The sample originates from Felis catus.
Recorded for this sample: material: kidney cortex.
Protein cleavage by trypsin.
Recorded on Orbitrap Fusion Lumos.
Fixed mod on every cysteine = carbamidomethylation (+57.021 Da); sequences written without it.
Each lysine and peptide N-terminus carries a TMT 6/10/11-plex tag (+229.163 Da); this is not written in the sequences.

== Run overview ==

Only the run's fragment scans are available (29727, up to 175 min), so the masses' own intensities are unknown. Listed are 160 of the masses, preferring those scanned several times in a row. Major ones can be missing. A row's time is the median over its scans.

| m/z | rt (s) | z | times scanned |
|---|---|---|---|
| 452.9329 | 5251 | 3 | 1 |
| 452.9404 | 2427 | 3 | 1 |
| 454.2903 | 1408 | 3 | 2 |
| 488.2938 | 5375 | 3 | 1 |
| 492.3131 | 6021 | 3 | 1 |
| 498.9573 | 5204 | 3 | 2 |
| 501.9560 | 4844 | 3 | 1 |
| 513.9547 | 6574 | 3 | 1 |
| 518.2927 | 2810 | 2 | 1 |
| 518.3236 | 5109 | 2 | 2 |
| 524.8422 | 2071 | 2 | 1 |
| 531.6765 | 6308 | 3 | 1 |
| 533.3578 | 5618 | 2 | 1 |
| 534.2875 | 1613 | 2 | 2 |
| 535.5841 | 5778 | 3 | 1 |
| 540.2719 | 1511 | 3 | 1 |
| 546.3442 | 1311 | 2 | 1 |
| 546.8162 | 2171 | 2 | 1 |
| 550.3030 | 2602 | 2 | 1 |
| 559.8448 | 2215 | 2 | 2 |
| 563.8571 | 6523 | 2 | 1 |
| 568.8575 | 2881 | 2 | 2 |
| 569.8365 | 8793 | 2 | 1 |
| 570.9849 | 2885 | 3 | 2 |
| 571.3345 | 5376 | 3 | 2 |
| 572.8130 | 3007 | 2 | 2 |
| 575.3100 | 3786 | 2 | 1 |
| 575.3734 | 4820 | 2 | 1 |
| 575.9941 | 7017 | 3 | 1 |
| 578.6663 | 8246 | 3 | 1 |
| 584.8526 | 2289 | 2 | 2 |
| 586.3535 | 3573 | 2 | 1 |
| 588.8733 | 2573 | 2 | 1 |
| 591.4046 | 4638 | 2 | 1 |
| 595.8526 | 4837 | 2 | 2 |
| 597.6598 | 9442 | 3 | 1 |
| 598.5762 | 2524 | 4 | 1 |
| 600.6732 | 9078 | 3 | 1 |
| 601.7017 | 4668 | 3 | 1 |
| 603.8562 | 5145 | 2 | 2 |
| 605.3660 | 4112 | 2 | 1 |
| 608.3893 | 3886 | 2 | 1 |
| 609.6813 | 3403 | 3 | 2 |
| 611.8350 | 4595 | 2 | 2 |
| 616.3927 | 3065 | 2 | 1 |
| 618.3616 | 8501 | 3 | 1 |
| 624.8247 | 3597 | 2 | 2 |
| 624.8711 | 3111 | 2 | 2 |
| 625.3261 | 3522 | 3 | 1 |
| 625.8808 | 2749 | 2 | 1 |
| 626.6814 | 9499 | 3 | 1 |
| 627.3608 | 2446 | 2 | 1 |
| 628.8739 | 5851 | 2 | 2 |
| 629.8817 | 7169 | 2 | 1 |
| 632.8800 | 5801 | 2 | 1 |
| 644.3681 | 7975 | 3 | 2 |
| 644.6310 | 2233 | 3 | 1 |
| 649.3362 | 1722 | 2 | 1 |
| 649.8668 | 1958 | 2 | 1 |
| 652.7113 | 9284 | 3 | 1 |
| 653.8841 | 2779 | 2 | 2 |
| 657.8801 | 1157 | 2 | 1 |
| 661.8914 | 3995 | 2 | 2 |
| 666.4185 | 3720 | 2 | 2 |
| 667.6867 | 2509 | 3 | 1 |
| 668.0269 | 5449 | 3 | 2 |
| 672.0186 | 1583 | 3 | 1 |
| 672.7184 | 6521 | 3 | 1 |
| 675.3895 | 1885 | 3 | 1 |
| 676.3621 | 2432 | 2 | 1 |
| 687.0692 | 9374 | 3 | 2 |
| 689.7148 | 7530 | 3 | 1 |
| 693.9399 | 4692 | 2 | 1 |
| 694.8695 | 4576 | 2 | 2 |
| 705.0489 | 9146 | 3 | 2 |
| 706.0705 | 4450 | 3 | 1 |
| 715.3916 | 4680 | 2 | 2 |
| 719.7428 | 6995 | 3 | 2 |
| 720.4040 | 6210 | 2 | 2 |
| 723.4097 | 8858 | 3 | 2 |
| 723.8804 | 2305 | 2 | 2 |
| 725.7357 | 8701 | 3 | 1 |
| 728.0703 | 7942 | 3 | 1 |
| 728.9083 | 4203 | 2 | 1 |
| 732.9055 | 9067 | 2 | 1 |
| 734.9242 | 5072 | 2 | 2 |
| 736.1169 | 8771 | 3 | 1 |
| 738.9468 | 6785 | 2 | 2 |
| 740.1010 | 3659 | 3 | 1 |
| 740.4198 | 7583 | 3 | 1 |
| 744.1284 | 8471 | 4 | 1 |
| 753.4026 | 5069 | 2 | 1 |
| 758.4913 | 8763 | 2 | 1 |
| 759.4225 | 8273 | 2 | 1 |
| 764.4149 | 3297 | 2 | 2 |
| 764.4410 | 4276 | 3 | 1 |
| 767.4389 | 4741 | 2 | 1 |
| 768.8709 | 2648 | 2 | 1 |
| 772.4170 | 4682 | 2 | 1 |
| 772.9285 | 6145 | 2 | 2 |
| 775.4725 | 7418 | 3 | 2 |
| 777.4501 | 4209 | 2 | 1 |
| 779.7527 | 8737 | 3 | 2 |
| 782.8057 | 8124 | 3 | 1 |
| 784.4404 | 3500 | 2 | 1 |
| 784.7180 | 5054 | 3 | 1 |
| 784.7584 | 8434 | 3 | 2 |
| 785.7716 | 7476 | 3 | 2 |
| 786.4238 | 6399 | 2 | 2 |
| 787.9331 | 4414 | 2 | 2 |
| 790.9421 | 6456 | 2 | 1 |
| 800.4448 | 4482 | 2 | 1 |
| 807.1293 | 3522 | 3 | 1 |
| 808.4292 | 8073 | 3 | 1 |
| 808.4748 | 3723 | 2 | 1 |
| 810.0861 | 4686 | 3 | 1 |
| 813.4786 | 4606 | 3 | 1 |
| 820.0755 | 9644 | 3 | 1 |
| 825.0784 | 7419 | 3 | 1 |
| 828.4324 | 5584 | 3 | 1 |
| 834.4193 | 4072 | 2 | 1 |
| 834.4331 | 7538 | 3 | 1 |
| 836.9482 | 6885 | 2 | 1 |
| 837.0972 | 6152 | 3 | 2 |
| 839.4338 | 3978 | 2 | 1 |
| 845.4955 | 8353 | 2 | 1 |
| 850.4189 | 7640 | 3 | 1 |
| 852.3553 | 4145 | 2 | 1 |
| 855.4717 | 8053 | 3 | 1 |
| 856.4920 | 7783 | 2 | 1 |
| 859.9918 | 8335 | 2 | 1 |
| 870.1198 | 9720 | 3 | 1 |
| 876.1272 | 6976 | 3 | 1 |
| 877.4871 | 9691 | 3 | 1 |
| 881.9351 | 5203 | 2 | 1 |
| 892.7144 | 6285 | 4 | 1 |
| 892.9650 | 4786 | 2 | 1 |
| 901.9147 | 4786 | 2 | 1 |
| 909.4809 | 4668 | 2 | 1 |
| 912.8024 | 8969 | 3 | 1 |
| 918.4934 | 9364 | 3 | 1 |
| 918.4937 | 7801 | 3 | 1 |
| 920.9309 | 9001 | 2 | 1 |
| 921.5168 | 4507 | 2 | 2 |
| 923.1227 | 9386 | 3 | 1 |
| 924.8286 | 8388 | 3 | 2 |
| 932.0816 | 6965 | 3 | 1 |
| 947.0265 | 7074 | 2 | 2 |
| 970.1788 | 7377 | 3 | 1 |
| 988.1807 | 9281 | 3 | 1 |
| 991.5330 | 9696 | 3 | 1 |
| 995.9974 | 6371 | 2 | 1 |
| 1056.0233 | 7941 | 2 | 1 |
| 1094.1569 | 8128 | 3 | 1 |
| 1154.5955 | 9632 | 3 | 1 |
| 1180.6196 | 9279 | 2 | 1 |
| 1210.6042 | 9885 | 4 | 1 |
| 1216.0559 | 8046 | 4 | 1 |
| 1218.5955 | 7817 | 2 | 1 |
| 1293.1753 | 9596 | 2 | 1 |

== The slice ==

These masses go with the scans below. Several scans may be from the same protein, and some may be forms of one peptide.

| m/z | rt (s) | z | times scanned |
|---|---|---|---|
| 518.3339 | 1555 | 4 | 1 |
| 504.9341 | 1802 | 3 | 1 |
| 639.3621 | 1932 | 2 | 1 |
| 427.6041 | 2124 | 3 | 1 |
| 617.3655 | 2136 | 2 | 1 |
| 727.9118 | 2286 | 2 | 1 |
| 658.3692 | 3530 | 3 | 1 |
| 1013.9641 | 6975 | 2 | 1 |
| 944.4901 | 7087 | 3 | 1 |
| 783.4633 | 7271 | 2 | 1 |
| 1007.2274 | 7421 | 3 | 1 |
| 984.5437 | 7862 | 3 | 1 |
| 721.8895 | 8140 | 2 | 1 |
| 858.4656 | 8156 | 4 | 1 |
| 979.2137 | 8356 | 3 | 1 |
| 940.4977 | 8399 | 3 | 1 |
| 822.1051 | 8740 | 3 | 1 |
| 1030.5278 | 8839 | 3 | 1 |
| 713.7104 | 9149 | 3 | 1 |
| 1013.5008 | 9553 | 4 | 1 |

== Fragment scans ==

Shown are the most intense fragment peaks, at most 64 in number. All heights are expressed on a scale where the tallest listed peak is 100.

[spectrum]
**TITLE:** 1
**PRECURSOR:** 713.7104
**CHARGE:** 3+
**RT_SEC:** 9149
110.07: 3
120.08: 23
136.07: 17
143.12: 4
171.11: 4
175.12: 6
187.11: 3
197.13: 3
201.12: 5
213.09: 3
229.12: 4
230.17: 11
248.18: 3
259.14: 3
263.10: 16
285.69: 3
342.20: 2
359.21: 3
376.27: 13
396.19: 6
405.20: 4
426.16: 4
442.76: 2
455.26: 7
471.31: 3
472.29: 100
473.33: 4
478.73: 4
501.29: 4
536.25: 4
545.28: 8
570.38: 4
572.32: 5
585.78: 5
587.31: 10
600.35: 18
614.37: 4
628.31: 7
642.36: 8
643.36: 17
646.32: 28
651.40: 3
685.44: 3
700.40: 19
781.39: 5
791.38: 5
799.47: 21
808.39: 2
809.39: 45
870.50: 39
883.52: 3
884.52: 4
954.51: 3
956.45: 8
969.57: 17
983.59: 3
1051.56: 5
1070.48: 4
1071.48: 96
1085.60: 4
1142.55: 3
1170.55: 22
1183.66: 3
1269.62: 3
Ranked matches:
1. EGETYFDVVAVIDPVTR | 99%
Protein: UDP-glucose glycoprotein glucosyltransferase 1 (UGGT1, A0ABI7YAP5)
Assigned peaks: {"F immonium": 120.08, "Y immonium": 136.07, "VA-CO internal": 143.12, "VA internal": 171.11, "y1": 175.12, "PV internal": 197.13, "VT internal": 201.12, "DP internal": 213.09, "ID internal": 229.12, "whole tag": 230.17, "y2-NH3": 259.14, "FD internal": 263.10, "b1": 359.21, "YFD internal": 426.16, "y4-NH3": 455.26, "y4": 472.29, "b3": 545.28, "y5": 587.31, "b4-H2O": 628.31, "b4": 646.32, "y6": 700.40, "a5": 781.39, "b5-H2O": 791.38, "y7": 799.47, "b5": 809.39, "y8": 870.50, "b6": 956.45, "y9": 969.57, "b7": 1071.48, "a8": 1142.55, "b8": 1170.55, "y11": 1183.66, "b9": 1269.62}

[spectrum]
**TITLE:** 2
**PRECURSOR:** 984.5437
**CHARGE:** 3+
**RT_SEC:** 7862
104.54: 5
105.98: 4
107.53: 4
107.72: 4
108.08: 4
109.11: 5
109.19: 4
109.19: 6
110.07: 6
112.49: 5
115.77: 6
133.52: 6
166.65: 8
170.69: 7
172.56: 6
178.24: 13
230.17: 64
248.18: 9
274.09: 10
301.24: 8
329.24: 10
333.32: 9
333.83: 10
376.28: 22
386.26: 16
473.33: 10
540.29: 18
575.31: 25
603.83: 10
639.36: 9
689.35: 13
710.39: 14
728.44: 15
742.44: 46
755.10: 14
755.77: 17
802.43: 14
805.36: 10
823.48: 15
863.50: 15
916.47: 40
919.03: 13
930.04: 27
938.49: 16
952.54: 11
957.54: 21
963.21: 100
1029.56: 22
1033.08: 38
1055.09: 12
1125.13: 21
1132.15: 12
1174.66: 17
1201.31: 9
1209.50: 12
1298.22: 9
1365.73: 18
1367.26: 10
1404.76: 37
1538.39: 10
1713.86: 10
Ranked matches:
1. VMDNLNLPKPQQIDIAVPANM[+15.9949]R | 99%
Protein: Metallo-beta-lactamase domain-containing protein (ETHE1, A0ABI7Z1N7)
Assigned peaks: {"whole tag": 230.17, "a1": 301.24, "b1": 329.24, "y5-CH4SO": 540.29, "b3": 575.31, "y6-CH4SO": 639.36, "b4": 689.35, "y7-CH4SO": 710.39, "b9++": 742.44, "b5": 802.43, "y8-CH4SO": 823.48, "b6": 916.47, "b12++": 919.03, "p-CH4SO+++": 963.21, "b7": 1029.56, "b14++": 1033.08, "b16++": 1125.13, "y18++": 1132.15, "b17++": 1174.66, "y13-CH4SO": 1404.76}

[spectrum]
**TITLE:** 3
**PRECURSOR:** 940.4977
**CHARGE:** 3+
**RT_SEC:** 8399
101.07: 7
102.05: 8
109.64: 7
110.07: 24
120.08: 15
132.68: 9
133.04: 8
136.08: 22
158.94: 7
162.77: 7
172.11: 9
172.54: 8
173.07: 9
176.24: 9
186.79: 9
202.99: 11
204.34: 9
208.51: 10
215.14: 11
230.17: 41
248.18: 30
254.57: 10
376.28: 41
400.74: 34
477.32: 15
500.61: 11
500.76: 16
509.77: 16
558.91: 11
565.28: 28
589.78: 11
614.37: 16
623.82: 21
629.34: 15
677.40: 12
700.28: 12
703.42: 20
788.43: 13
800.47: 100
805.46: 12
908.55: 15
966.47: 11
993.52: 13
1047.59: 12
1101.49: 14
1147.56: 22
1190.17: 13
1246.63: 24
Ranked matches:
1. EAALSSETEVALTGDMALPPETK with an M+1 precursor | 90%
Protein: Microtubule-associated protein (MAP4, A0ABI8AQJ9)
Assigned peaks: {"E immonium": 102.05, "whole tag": 230.17, "y1": 376.28, "y5++": 400.74, "y2": 477.32, "b4": 614.37, "y4": 703.42, "b6": 788.43, "y5": 800.47, "b9": 1147.56, "b10": 1246.63}

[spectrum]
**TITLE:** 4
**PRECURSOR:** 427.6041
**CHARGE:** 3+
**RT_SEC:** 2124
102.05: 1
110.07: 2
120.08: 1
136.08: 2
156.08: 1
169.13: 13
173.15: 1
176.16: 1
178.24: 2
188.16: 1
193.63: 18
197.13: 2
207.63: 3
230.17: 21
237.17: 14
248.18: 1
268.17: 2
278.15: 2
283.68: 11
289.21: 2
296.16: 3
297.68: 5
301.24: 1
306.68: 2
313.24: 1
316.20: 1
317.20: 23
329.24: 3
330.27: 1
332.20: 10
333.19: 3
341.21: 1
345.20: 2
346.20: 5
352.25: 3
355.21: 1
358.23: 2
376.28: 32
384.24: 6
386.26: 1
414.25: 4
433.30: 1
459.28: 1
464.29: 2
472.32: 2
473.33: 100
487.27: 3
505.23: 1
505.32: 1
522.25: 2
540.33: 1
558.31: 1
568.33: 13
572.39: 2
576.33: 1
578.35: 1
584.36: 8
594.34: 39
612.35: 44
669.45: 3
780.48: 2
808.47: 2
Ranked matches:
1. SPPTPVPK | 99%
Protein: Microtubule-associated protein (MAP4, A0ABI8AQJ9)
Assigned peaks: {"PV-CO internal": 169.13, "PV internal": 197.13, "whole tag": 230.17, "y2++": 237.17, "PPT-H2O internal": 278.15, "a1": 289.21, "PPT internal": 296.16, "b1": 317.20, "y1": 376.28, "a2": 386.26, "b2": 414.25, "y2": 473.33, "y3": 572.39, "a4": 584.36, "b4-H2O": 594.34, "b4": 612.35, "y4": 669.45, "a6": 780.48, "b6": 808.47}

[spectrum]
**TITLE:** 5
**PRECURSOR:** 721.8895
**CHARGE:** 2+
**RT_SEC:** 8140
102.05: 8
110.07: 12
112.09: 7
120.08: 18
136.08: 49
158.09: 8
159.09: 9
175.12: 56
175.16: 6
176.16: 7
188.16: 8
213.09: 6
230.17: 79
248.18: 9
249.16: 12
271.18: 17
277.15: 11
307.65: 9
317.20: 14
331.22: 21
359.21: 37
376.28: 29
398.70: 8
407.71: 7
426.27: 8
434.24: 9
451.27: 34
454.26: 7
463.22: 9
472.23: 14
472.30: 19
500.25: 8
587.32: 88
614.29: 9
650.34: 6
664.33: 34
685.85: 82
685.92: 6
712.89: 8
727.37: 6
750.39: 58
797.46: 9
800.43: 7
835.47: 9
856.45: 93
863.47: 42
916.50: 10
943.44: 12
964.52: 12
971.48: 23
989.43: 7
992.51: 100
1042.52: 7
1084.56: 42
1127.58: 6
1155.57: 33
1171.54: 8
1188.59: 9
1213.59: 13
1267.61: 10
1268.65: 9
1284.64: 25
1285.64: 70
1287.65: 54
Ranked matches:
1. EIDYLEYLR | 99%
Protein: Olfactomedin-like domain-containing protein (OLFML1, A0ABI7ZG61)
Assigned peaks: {"E immonium": 102.05, "R-NH3 immonium": 112.09, "Y immonium": 136.08, "y1-NH3": 158.09, "y1": 175.12, "whole tag": 230.17, "YL-CO internal": 249.16, "y2-NH3": 271.18, "YL internal": 277.15, "a1": 331.22, "b1": 359.21, "y3-NH3": 434.24, "y3": 451.27, "b2": 472.30, "b3": 587.32, "p-H2O++": 712.89, "b4": 750.39, "a5": 835.47, "y6": 856.45, "b5": 863.47, "a6": 964.52, "y7": 971.48, "b6": 992.51, "y8": 1084.56, "a7": 1127.58, "b7": 1155.57, "b8": 1268.65}

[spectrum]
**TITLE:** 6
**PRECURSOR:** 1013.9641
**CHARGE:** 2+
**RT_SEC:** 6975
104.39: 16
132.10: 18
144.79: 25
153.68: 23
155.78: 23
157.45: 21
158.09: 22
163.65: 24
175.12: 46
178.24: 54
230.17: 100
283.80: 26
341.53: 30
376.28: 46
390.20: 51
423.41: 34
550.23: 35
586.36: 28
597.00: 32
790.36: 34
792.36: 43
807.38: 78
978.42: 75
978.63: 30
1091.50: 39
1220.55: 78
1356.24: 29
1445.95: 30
Ranked matches:
1. CCLEEGLEPVCFER | 99%
Protein: Flavin-containing monooxygenase 5 (FMO5, A0ABI8ACI5)
Assigned peaks: {"y1-NH3": 158.09, "y1": 175.12, "whole tag": 230.17, "b1": 390.20, "b2": 550.23, "b4": 792.36, "y6": 807.38, "b6": 978.42, "b7": 1091.50, "b8": 1220.55}

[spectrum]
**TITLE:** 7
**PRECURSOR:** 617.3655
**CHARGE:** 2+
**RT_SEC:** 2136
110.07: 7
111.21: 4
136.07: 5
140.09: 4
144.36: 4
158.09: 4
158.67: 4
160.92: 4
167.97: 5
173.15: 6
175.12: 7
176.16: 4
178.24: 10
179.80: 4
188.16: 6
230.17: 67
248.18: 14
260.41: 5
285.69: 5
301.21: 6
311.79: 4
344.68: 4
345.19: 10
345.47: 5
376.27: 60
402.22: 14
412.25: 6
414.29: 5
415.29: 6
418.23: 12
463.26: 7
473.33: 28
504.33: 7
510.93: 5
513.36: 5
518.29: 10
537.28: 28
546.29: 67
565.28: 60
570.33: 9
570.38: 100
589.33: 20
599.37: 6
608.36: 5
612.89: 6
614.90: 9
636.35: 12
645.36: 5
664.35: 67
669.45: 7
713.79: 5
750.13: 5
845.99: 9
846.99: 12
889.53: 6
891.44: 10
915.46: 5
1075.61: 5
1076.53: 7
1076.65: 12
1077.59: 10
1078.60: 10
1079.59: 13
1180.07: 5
Ranked matches:
1. DGYVPPK | 99%
Protein: Coronin (CORO1A, A0ABI7ZW80)
Assigned peaks: {"Y immonium": 136.07, "whole tag": 230.17, "b1": 345.19, "y1": 376.27, "b2": 402.22, "y2": 473.33, "a3": 537.28, "b3": 565.28, "y3": 570.38, "p-H2O++": 608.36, "a4": 636.35, "b4": 664.35, "y4": 669.45, "y6": 889.53}

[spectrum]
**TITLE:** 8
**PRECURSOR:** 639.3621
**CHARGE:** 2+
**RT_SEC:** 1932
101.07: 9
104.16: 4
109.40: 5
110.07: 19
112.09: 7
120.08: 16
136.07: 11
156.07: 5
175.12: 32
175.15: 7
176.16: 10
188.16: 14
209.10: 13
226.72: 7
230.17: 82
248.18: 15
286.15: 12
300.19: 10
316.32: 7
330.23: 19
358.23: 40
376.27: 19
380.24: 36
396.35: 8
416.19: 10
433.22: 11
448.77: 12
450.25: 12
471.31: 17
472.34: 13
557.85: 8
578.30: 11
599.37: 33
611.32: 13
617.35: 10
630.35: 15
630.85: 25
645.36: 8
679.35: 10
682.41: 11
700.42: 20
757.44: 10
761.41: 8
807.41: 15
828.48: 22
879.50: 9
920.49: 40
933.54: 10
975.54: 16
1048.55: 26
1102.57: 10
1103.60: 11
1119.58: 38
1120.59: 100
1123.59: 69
Ranked matches:
1. QLQTQFQR | 99%
Protein: UDP-glucose glycoprotein glucosyltransferase 1 (UGGT1, A0ABI7YAP5)
Assigned peaks: {"Q immonium": 101.07, "R-NH3 immonium": 112.09, "F immonium": 120.08, "y1": 175.12, "whole tag": 230.17, "y2-NH3": 286.15, "a1": 330.23, "b1": 358.23, "y3-NH3": 433.22, "y3": 450.25, "b2": 471.31, "y4": 578.30, "b3": 599.37, "p-H2O++": 630.35, "p-NH3++": 630.85, "y5": 679.35, "b4-H2O": 682.41, "b4": 700.42, "y6": 807.41, "b5": 828.48, "y7": 920.49, "b6": 975.54, "b7": 1103.60}

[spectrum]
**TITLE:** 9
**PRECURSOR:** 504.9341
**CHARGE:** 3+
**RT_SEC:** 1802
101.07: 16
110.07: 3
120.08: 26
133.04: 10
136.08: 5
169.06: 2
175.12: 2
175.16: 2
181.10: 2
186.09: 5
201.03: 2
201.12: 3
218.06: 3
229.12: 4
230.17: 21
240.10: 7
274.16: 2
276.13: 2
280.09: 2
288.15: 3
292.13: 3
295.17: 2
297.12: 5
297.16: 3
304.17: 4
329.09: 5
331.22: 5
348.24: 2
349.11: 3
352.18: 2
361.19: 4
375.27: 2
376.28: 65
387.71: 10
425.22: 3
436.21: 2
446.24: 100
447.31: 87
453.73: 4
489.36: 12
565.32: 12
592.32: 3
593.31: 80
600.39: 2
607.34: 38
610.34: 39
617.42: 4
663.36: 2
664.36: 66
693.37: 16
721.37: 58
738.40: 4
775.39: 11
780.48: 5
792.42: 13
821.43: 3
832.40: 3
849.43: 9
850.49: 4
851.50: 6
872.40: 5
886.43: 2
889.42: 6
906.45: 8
Ranked matches:
1. TDFQQGCAK | 99%
Protein: Metallo-beta-lactamase domain-containing protein (ETHE1, A0ABI7Z1N7)
Assigned peaks: {"Q immonium": 101.07, "F immonium": 120.08, "C(cam) immonium": 133.04, "QG internal": 186.09, "GC internal": 218.06, "whole tag": 230.17, "FQ internal": 276.13, "y3++": 304.17, "b1": 331.22, "y1": 376.28, "b2": 446.24, "y2": 447.31, "a3": 565.32, "b3": 593.31, "y3": 607.34, "y4": 664.36, "a4": 693.37, "b4": 721.37, "y5-NH3": 775.39, "y5": 792.42, "a5": 821.43, "b5-NH3": 832.40, "b5": 849.43, "b6-NH3": 889.42, "b6": 906.45}

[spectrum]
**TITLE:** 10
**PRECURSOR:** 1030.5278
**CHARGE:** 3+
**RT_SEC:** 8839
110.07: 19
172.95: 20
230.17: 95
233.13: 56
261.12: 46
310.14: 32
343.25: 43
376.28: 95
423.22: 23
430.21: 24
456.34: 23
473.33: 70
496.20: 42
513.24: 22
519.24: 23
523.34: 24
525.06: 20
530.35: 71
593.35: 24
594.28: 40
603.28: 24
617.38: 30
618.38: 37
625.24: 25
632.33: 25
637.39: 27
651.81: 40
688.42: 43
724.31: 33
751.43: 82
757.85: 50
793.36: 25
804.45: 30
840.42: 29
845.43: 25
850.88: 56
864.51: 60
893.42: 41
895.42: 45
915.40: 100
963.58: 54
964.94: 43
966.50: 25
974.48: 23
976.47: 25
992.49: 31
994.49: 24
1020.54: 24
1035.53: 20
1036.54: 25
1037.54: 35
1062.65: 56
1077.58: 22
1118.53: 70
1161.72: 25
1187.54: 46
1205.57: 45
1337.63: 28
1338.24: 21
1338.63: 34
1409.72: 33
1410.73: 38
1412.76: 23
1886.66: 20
Ranked matches:
1. IYSHDGTDSPPDADEVVVVLNNFK | 99%
Protein: UDP-glucose glycoprotein glucosyltransferase 1 (UGGT1, A0ABI7YAP5)
Assigned peaks: {"H immonium": 110.07, "whole tag": 230.17, "PPD internal": 310.14, "b1": 343.25, "y1": 376.28, "b5++": 423.22, "PPDAD internal": 496.20, "y2": 523.34, "b3": 593.35, "b9-H2O++": 594.28, "b9++": 603.28, "PPDADE internal": 625.24, "y3": 637.39, "b10++": 651.81, "y4": 751.43, "b12++": 757.85, "b13++": 793.36, "b5": 845.43, "b14++": 850.88, "y5": 864.51, "b15++": 915.40, "y6": 963.58, "b16++": 964.94, "y17-NH3++": 1035.53, "y7": 1062.65, "b8": 1118.53, "y8": 1161.72, "b9-H2O": 1187.54, "b9": 1205.57}

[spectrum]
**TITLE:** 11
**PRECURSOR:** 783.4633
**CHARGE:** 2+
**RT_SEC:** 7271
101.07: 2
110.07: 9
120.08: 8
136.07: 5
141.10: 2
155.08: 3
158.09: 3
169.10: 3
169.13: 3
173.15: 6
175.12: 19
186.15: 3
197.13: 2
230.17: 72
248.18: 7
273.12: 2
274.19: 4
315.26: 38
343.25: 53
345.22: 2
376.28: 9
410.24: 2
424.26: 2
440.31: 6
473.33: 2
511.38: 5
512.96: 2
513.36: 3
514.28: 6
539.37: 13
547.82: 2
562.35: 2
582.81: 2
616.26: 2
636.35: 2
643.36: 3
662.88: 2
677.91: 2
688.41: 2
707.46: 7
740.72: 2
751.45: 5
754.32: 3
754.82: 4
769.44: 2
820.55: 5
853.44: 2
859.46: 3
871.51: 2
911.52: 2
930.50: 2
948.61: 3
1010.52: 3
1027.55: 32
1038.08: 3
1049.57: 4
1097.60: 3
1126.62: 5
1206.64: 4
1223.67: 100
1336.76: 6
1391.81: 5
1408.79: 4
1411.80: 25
Ranked matches:
1. LPVPALQQSLDR | 99%
Protein: Choline/carnitine acyltransferase domain-containing protein (CRAT, A0ABI7XV32)
Assigned peaks: {"Q immonium": 101.07, "PA-CO internal": 141.10, "y1-NH3": 158.09, "PA internal": 169.10, "PV-CO internal": 169.13, "y1": 175.12, "PV internal": 197.13, "whole tag": 230.17, "y2-NH3": 273.12, "a1": 315.26, "b1": 343.25, "PALQ internal": 410.24, "b2": 440.31, "a3": 511.38, "y9++": 514.28, "b3": 539.37, "b5": 707.46, "b6": 820.55, "y7": 859.46, "y8": 930.50, "b7": 948.61, "y9-NH3": 1010.52, "y9": 1027.55, "y10": 1126.62, "y11-NH3": 1206.64, "y11": 1223.67, "b11": 1391.81}

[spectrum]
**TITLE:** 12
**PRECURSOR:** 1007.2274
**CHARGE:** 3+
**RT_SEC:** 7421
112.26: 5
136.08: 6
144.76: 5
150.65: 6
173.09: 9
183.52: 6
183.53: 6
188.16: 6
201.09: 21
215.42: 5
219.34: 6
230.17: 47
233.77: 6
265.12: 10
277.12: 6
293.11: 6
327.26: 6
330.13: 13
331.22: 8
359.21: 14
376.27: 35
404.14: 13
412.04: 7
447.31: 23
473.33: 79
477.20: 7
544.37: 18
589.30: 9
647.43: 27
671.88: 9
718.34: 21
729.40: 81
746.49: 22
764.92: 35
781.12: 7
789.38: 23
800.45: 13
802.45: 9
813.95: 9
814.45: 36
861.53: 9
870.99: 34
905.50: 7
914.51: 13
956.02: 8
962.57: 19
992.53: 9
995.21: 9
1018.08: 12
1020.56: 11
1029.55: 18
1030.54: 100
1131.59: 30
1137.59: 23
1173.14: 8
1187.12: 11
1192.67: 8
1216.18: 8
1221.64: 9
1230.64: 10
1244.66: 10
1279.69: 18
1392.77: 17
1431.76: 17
Ranked matches:
1. ETEEAPVKDAVLSTETDVSLAK | 99%
Protein: Microtubule-associated protein (MAP4, A0ABI8AQJ9)
Assigned peaks: {"EA-CO internal": 173.09, "EA internal": 201.09, "whole tag": 230.17, "EEA internal": 330.13, "a1": 331.22, "b1": 359.21, "y1": 376.27, "y2": 447.31, "b3": 589.30, "y4": 647.43, "b8++": 671.88, "b4": 718.34, "b9++": 729.40, "y5": 746.49, "b10++": 764.92, "b5": 789.38, "b11++": 814.45, "y6": 861.53, "b12++": 870.99, "b13-H2O++": 905.50, "b13++": 914.51, "b14-H2O++": 956.02, "y7": 962.57, "y15++": 1018.08, "b15++": 1029.55, "b17++": 1137.59, "b18++": 1187.12, "y9": 1192.67, "y19++": 1216.18, "b19++": 1230.64, "y10": 1279.69, "y11": 1392.77}

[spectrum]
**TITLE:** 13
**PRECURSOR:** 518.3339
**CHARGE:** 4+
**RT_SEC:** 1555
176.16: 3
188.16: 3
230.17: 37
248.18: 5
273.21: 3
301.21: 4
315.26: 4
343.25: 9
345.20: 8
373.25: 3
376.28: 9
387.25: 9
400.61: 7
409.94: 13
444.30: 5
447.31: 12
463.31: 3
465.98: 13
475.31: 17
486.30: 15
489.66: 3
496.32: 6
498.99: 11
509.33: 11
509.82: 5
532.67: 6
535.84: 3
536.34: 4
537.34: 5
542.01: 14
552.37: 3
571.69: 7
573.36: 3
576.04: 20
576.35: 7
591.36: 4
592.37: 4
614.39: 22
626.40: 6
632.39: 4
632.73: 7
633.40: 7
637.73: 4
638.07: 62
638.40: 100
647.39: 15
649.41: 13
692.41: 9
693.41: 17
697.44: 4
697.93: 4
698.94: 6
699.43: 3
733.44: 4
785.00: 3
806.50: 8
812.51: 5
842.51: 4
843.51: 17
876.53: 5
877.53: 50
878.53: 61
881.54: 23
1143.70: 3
Ranked matches:
1. DAKPKPVAEAK | 99%
Protein: Microtubule-associated protein (MAP4, A0ABI8AQJ9)
Assigned peaks: {"whole tag": 230.17, "b1": 345.20, "y1": 376.28, "b3++": 387.25, "b5+++": 409.94, "y2": 447.31, "b7+++": 475.31, "b8+++": 498.99, "b9+++": 542.01, "y9+++": 552.37, "y10+++": 576.04, "y3": 576.35, "y4": 647.39, "y8++": 649.41, "b9++": 812.51, "y6": 843.51}

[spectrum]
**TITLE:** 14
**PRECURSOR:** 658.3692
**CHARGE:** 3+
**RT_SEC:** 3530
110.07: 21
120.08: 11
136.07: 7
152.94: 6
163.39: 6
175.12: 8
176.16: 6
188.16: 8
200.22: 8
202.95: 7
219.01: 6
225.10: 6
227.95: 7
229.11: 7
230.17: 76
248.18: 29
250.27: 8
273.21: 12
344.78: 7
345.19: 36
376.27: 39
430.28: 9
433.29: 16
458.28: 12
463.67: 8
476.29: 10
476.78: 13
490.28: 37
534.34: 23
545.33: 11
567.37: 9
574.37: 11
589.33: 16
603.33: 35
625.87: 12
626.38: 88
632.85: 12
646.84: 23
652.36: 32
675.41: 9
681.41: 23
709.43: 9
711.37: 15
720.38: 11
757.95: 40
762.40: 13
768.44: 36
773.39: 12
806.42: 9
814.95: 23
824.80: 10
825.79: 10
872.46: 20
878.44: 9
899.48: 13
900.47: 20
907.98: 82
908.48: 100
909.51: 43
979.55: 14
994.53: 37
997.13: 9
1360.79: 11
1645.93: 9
Ranked matches:
1. DYKNPESFTGK | 99%
Protein: Flavin-containing monooxygenase 5 (FMO5, A0ABI8ACI5)
Assigned peaks: {"F immonium": 120.08, "Y immonium": 136.07, "whole tag": 230.17, "b1": 345.19, "y1": 376.27, "y2": 433.29, "b4++": 490.28, "y3": 534.34, "b6++": 603.33, "b7++": 646.84, "p-H2O+++": 652.36, "y4": 681.41, "b8-H2O++": 711.37, "b8++": 720.38, "y5": 768.44, "y10++": 814.95, "b4": 979.55, "y7": 994.53}

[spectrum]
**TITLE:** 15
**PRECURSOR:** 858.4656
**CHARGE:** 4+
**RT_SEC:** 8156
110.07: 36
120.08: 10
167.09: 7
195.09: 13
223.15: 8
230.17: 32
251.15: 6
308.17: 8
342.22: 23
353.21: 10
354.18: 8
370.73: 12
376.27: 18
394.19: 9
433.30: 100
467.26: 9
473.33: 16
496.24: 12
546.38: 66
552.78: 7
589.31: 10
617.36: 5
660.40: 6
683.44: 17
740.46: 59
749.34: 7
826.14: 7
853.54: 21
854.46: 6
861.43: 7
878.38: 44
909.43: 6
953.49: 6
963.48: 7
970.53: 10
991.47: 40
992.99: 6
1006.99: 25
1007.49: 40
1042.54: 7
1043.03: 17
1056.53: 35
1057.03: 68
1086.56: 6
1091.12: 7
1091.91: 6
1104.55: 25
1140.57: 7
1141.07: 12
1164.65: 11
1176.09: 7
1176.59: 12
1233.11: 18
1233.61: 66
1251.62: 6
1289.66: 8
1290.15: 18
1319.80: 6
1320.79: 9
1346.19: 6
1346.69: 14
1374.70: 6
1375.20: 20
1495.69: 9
Ranked matches:
1. GSNTCELIFEDCKVPAANILGHLGK | 99%
Protein: Isovaleryl-CoA dehydrogenase, mitochondrial (IVD, A0ABI7Y7Z3)
Assigned peaks: {"H immonium": 110.07, "F immonium": 120.08, "GH-CO internal": 167.09, "GH internal": 195.09, "HL-CO internal": 223.15, "whole tag": 230.17, "HL internal": 251.15, "LGH internal": 308.17, "y4++": 342.22, "PAAN internal": 354.18, "y5++": 370.73, "y1": 376.27, "y2": 433.30, "PAANI internal": 467.26, "y3": 546.38, "b4": 589.31, "CKV internal": 617.36, "y11++": 660.40, "y4": 683.44, "y5": 740.46, "b5": 749.34, "y6": 853.54, "b6": 878.38, "a7": 963.48, "b7": 991.47, "b13++": 1006.99, "b13++ isotope": 1007.49, "b14++": 1056.53, "b14++ isotope": 1057.03, "b8": 1104.55, "b16++": 1140.57, "b16++ isotope": 1141.07, "b17++": 1176.09, "b17++ isotope": 1176.59, "b18++": 1233.11, "b9-H2O": 1233.61, "b9": 1251.62, "b19++": 1289.66, "b19++ isotope": 1290.15, "y11": 1319.80, "y11 isotope": 1320.79, "b20++": 1346.19, "b20++ isotope": 1346.69, "b21++": 1374.70, "b11": 1495.69}

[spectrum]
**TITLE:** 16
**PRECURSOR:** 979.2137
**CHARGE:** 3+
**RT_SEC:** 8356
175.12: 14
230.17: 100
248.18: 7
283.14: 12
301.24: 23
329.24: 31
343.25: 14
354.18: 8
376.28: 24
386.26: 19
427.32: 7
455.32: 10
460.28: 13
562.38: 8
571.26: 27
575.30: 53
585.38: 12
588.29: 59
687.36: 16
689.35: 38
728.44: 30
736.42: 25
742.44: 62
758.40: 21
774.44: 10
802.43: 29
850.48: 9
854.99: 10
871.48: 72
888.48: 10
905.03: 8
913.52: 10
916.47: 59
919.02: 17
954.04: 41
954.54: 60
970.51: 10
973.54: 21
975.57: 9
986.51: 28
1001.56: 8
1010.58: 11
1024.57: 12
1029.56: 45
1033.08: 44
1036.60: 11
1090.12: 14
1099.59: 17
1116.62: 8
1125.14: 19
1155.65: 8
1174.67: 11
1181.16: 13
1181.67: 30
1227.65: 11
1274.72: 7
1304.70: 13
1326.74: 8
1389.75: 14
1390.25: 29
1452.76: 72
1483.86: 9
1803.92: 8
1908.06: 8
Against scan 2, this peptide measures about 15.99 Da lighter. Recurring here: scan 2's b5, b6, b7, b9++, b12++, b14++, b16++ and b17++.
Ranked matches:
1. VMDNLNLPKPQQIDIAVPANMR | 99%
Protein: Metallo-beta-lactamase domain-containing protein (ETHE1, A0ABI7Z1N7)
Assigned peaks: {"y1": 175.12, "whole tag": 230.17, "PAN internal": 283.14, "a1": 301.24, "b1": 329.24, "PQQ internal": 354.18, "PK-CO internal": 427.32, "PK internal": 455.32, "b2": 460.28, "y5-NH3": 571.26, "b3": 575.30, "y5": 588.29, "y6": 687.36, "b4": 689.35, "b9++": 742.44, "y7": 758.40, "a5": 774.44, "b5": 802.43, "b11++": 854.99, "y8": 871.48, "a6": 888.48, "b6": 916.47, "b12++": 919.02, "y15++": 954.04, "y15++ isotope": 954.54, "p-NH3+++": 973.54, "b13++": 975.57, "y9": 986.51, "a7": 1001.56, "y16++": 1010.58, "b14-NH3++": 1024.57, "b7": 1029.56, "b14++": 1033.08, "y10": 1099.59, "b16-NH3++": 1116.62, "b16++": 1125.14, "b17++": 1174.67, "y19++": 1181.16, "y19++ isotope": 1181.67, "y11": 1227.65, "y13": 1452.76, "b9": 1483.86}

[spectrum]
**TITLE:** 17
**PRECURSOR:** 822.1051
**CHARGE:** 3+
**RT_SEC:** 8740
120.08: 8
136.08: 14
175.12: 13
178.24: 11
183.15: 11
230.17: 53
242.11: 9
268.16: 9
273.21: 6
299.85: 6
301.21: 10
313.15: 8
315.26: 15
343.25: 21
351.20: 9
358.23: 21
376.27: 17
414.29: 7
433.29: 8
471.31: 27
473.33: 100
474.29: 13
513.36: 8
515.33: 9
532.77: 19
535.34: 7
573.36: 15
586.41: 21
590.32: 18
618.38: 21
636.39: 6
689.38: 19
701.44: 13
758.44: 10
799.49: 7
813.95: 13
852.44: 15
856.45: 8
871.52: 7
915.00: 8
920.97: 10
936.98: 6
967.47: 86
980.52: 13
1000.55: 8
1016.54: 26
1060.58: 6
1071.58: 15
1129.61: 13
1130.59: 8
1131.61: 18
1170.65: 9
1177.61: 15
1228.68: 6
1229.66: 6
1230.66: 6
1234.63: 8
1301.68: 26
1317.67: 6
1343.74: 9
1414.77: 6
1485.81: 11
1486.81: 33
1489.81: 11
Ranked matches:
1. VTCVYDPLGTIGEEDLPK | 99%
Protein: Olfactomedin-like domain-containing protein (OLFML1, A0ABI7ZG61)
Assigned peaks: {"Y immonium": 136.08, "whole tag": 230.17, "PLG internal": 268.16, "y1": 376.27, "y2": 473.33, "y3": 586.41, "b3": 590.32, "b4": 689.38, "y4": 701.44, "b5": 852.44, "b6": 967.47, "y7": 1016.54, "b8": 1177.61, "b9": 1234.63, "b10-H2O": 1317.67}

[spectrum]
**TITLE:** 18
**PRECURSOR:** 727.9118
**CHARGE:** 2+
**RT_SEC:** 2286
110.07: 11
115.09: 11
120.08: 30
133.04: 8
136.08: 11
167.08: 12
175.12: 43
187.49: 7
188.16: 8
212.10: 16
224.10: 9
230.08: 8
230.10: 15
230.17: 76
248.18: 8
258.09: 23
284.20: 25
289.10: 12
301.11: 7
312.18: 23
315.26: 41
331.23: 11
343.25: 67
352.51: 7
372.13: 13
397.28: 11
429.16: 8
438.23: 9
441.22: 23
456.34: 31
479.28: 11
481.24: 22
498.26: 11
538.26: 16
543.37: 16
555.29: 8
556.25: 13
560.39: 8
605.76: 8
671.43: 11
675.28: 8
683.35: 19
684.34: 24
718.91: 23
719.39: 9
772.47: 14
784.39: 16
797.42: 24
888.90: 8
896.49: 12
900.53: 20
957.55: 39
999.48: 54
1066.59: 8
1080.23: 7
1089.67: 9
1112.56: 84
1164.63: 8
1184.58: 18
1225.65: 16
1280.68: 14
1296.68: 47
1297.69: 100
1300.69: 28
Ranked matches:
1. ILSQTQGPPER | 99%
Protein: Xylulose kinase (XYLB, A0ABI7WP69)
Assigned peaks: {"y1": 175.12, "whole tag": 230.17, "a1": 315.26, "b1": 343.25, "b2": 456.34, "y4-NH3": 481.24, "y4": 498.26, "y5-NH3": 538.26, "b3": 543.37, "y5": 555.29, "b4": 671.43, "y6": 683.35, "p-H2O++": 718.91, "p-NH3++": 719.39, "b5": 772.47, "y7": 784.39, "b6": 900.53, "b7": 957.55, "y9": 999.48, "y10": 1112.56}

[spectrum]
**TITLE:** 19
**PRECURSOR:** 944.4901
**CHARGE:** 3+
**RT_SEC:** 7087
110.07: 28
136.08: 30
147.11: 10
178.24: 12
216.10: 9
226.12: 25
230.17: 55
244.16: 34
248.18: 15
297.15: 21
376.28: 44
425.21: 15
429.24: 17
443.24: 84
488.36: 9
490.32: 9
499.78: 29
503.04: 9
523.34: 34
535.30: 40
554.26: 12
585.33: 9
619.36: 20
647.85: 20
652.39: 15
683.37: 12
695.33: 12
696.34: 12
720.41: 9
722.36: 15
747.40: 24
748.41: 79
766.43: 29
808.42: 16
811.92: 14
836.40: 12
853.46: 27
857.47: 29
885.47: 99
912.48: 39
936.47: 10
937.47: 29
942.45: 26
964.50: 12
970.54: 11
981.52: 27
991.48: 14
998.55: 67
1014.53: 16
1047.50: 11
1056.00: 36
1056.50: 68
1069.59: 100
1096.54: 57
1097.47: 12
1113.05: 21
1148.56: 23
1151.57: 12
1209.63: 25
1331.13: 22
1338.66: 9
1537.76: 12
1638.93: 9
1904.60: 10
Ranked matches:
1. FLQ[+0.9840]EHLAPQAQEIDQSNEFK | 99%
Protein: Isovaleryl-CoA dehydrogenase, mitochondrial (IVD, A0ABI7Y7Z3)
Assigned peaks: {"H immonium": 110.07, "QS internal": 216.10, "PQ internal": 226.12, "whole tag": 230.17, "APQ internal": 297.15, "y1": 376.28, "PQAQ internal": 425.21, "b5++": 443.24, "b2": 490.32, "b6++": 499.78, "y2": 523.34, "b7++": 535.30, "PQAQE internal": 554.26, "b3": 619.36, "b9++": 647.85, "y3": 652.39, "b10++": 683.37, "a4": 720.41, "b11++": 747.40, "b4": 748.41, "y4": 766.43, "b12++": 811.92, "y5": 853.46, "a5": 857.47, "b5": 885.47, "y6-NH3": 964.50, "y6": 981.52, "b6": 998.55, "b7": 1069.59, "y7": 1096.54, "y8": 1209.63, "y9": 1338.66, "y11": 1537.76}

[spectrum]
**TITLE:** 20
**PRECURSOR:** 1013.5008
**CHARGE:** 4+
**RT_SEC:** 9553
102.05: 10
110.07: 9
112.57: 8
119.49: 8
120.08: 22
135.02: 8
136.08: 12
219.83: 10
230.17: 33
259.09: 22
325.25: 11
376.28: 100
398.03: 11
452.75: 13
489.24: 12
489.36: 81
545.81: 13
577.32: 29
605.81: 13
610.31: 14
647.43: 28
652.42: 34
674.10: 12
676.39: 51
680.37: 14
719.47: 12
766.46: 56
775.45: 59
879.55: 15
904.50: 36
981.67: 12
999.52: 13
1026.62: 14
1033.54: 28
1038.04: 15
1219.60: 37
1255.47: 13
Ranked matches:
1. EAFVVEEEGVGETMTEEQSHSFLTEFINYIK | 90%
Protein: DDRGK domain-containing protein 1 (DDRGK1, A0ABI8AJB5)
Assigned peaks: {"E immonium": 102.05, "H immonium": 110.07, "F immonium": 120.08, "Y immonium": 136.08, "whole tag": 230.17, "EE internal": 259.09, "y1": 376.28, "y2": 489.36, "b3": 577.32, "y3": 652.42, "b4": 676.39, "y4": 766.46, "b5": 775.45, "y5": 879.55, "b6": 904.50, "y6": 1026.62, "b7": 1033.54, "b9": 1219.60}

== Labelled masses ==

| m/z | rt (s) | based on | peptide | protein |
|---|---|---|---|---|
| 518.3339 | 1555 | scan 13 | DAKPKPVAEAK | MAP4 |
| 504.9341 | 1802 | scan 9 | TDFQQGCAK | ETHE1 |
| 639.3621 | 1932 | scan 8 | QLQTQFQR | UGGT1 |
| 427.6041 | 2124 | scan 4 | SPPTPVPK | MAP4 |
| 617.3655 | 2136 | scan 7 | DGYVPPK | CORO1A |
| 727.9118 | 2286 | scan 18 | ILSQTQGPPER | XYLB |
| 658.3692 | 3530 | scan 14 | DYKNPESFTGK | FMO5 |
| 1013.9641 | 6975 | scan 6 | CCLEEGLEPVCFER | FMO5 |
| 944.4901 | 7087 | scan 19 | FLQ[+0.9840]EHLAPQAQEIDQSNEFK | IVD |
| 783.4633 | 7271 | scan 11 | LPVPALQQSLDR | CRAT |
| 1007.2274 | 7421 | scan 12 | ETEEAPVKDAVLSTETDVSLAK | MAP4 |
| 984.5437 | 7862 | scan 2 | VMDNLNLPKPQQIDIAVPANM[+15.9949]R | ETHE1 |
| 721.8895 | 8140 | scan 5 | EIDYLEYLR | OLFML1 |
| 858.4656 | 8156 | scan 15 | GSNTCELIFEDCKVPAANILGHLGK | IVD |
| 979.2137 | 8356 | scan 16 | VMDNLNLPKPQQIDIAVPANMR | ETHE1 |
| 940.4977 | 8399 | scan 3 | EAALSSETEVALTGDMALPPETK with an M+1 precursor | MAP4 |
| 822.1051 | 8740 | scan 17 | VTCVYDPLGTIGEEDLPK | OLFML1 |
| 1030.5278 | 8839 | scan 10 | IYSHDGTDSPPDADEVVVVLNNFK | UGGT1 |
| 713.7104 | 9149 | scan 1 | EGETYFDVVAVIDPVTR | UGGT1 |
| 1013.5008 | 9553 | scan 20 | EAFVVEEEGVGETMTEEQSHSFLTEFINYIK | DDRGK1 |

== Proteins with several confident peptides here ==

- Scans 1, 8 and 10: 3 peptides of UDP-glucose glycoprotein glucosyltransferase 1 (UGGT1, A0ABI7YAP5). These scans cover residues 982-998, 1178-1201 and 1523-1530 of its 1556 residues.
- Scans 2, 9 and 16: 2 peptides of Metallo-beta-lactamase domain-containing protein (ETHE1, A0ABI7Z1N7). These scans cover residues 164-172 and 225-246 of its 254 residues.
- Scans 3, 4, 12 and 13: 4 peptides of Microtubule-associated protein (MAP4, A0ABI8AQJ9). These scans cover residues 314-335, 412-434, 1877-1887 and 1932-1939 of its 2258 residues.
- Scans 5 and 17: 2 peptides of Olfactomedin-like domain-containing protein (OLFML1, A0ABI7ZG61). These scans cover residues 97-105 and 395-412 of its 456 residues.
- Scans 6 and 14: 2 peptides of Flavin-containing monooxygenase 5 (FMO5, A0ABI8ACI5). These scans cover residues 21-34 and 176-186 of its 560 residues.
- Scans 15 and 19: 2 peptides of Isovaleryl-CoA dehydrogenase, mitochondrial (IVD, A0ABI7Y7Z3). These scans cover residues 62-81 and 253-277 of its 429 residues.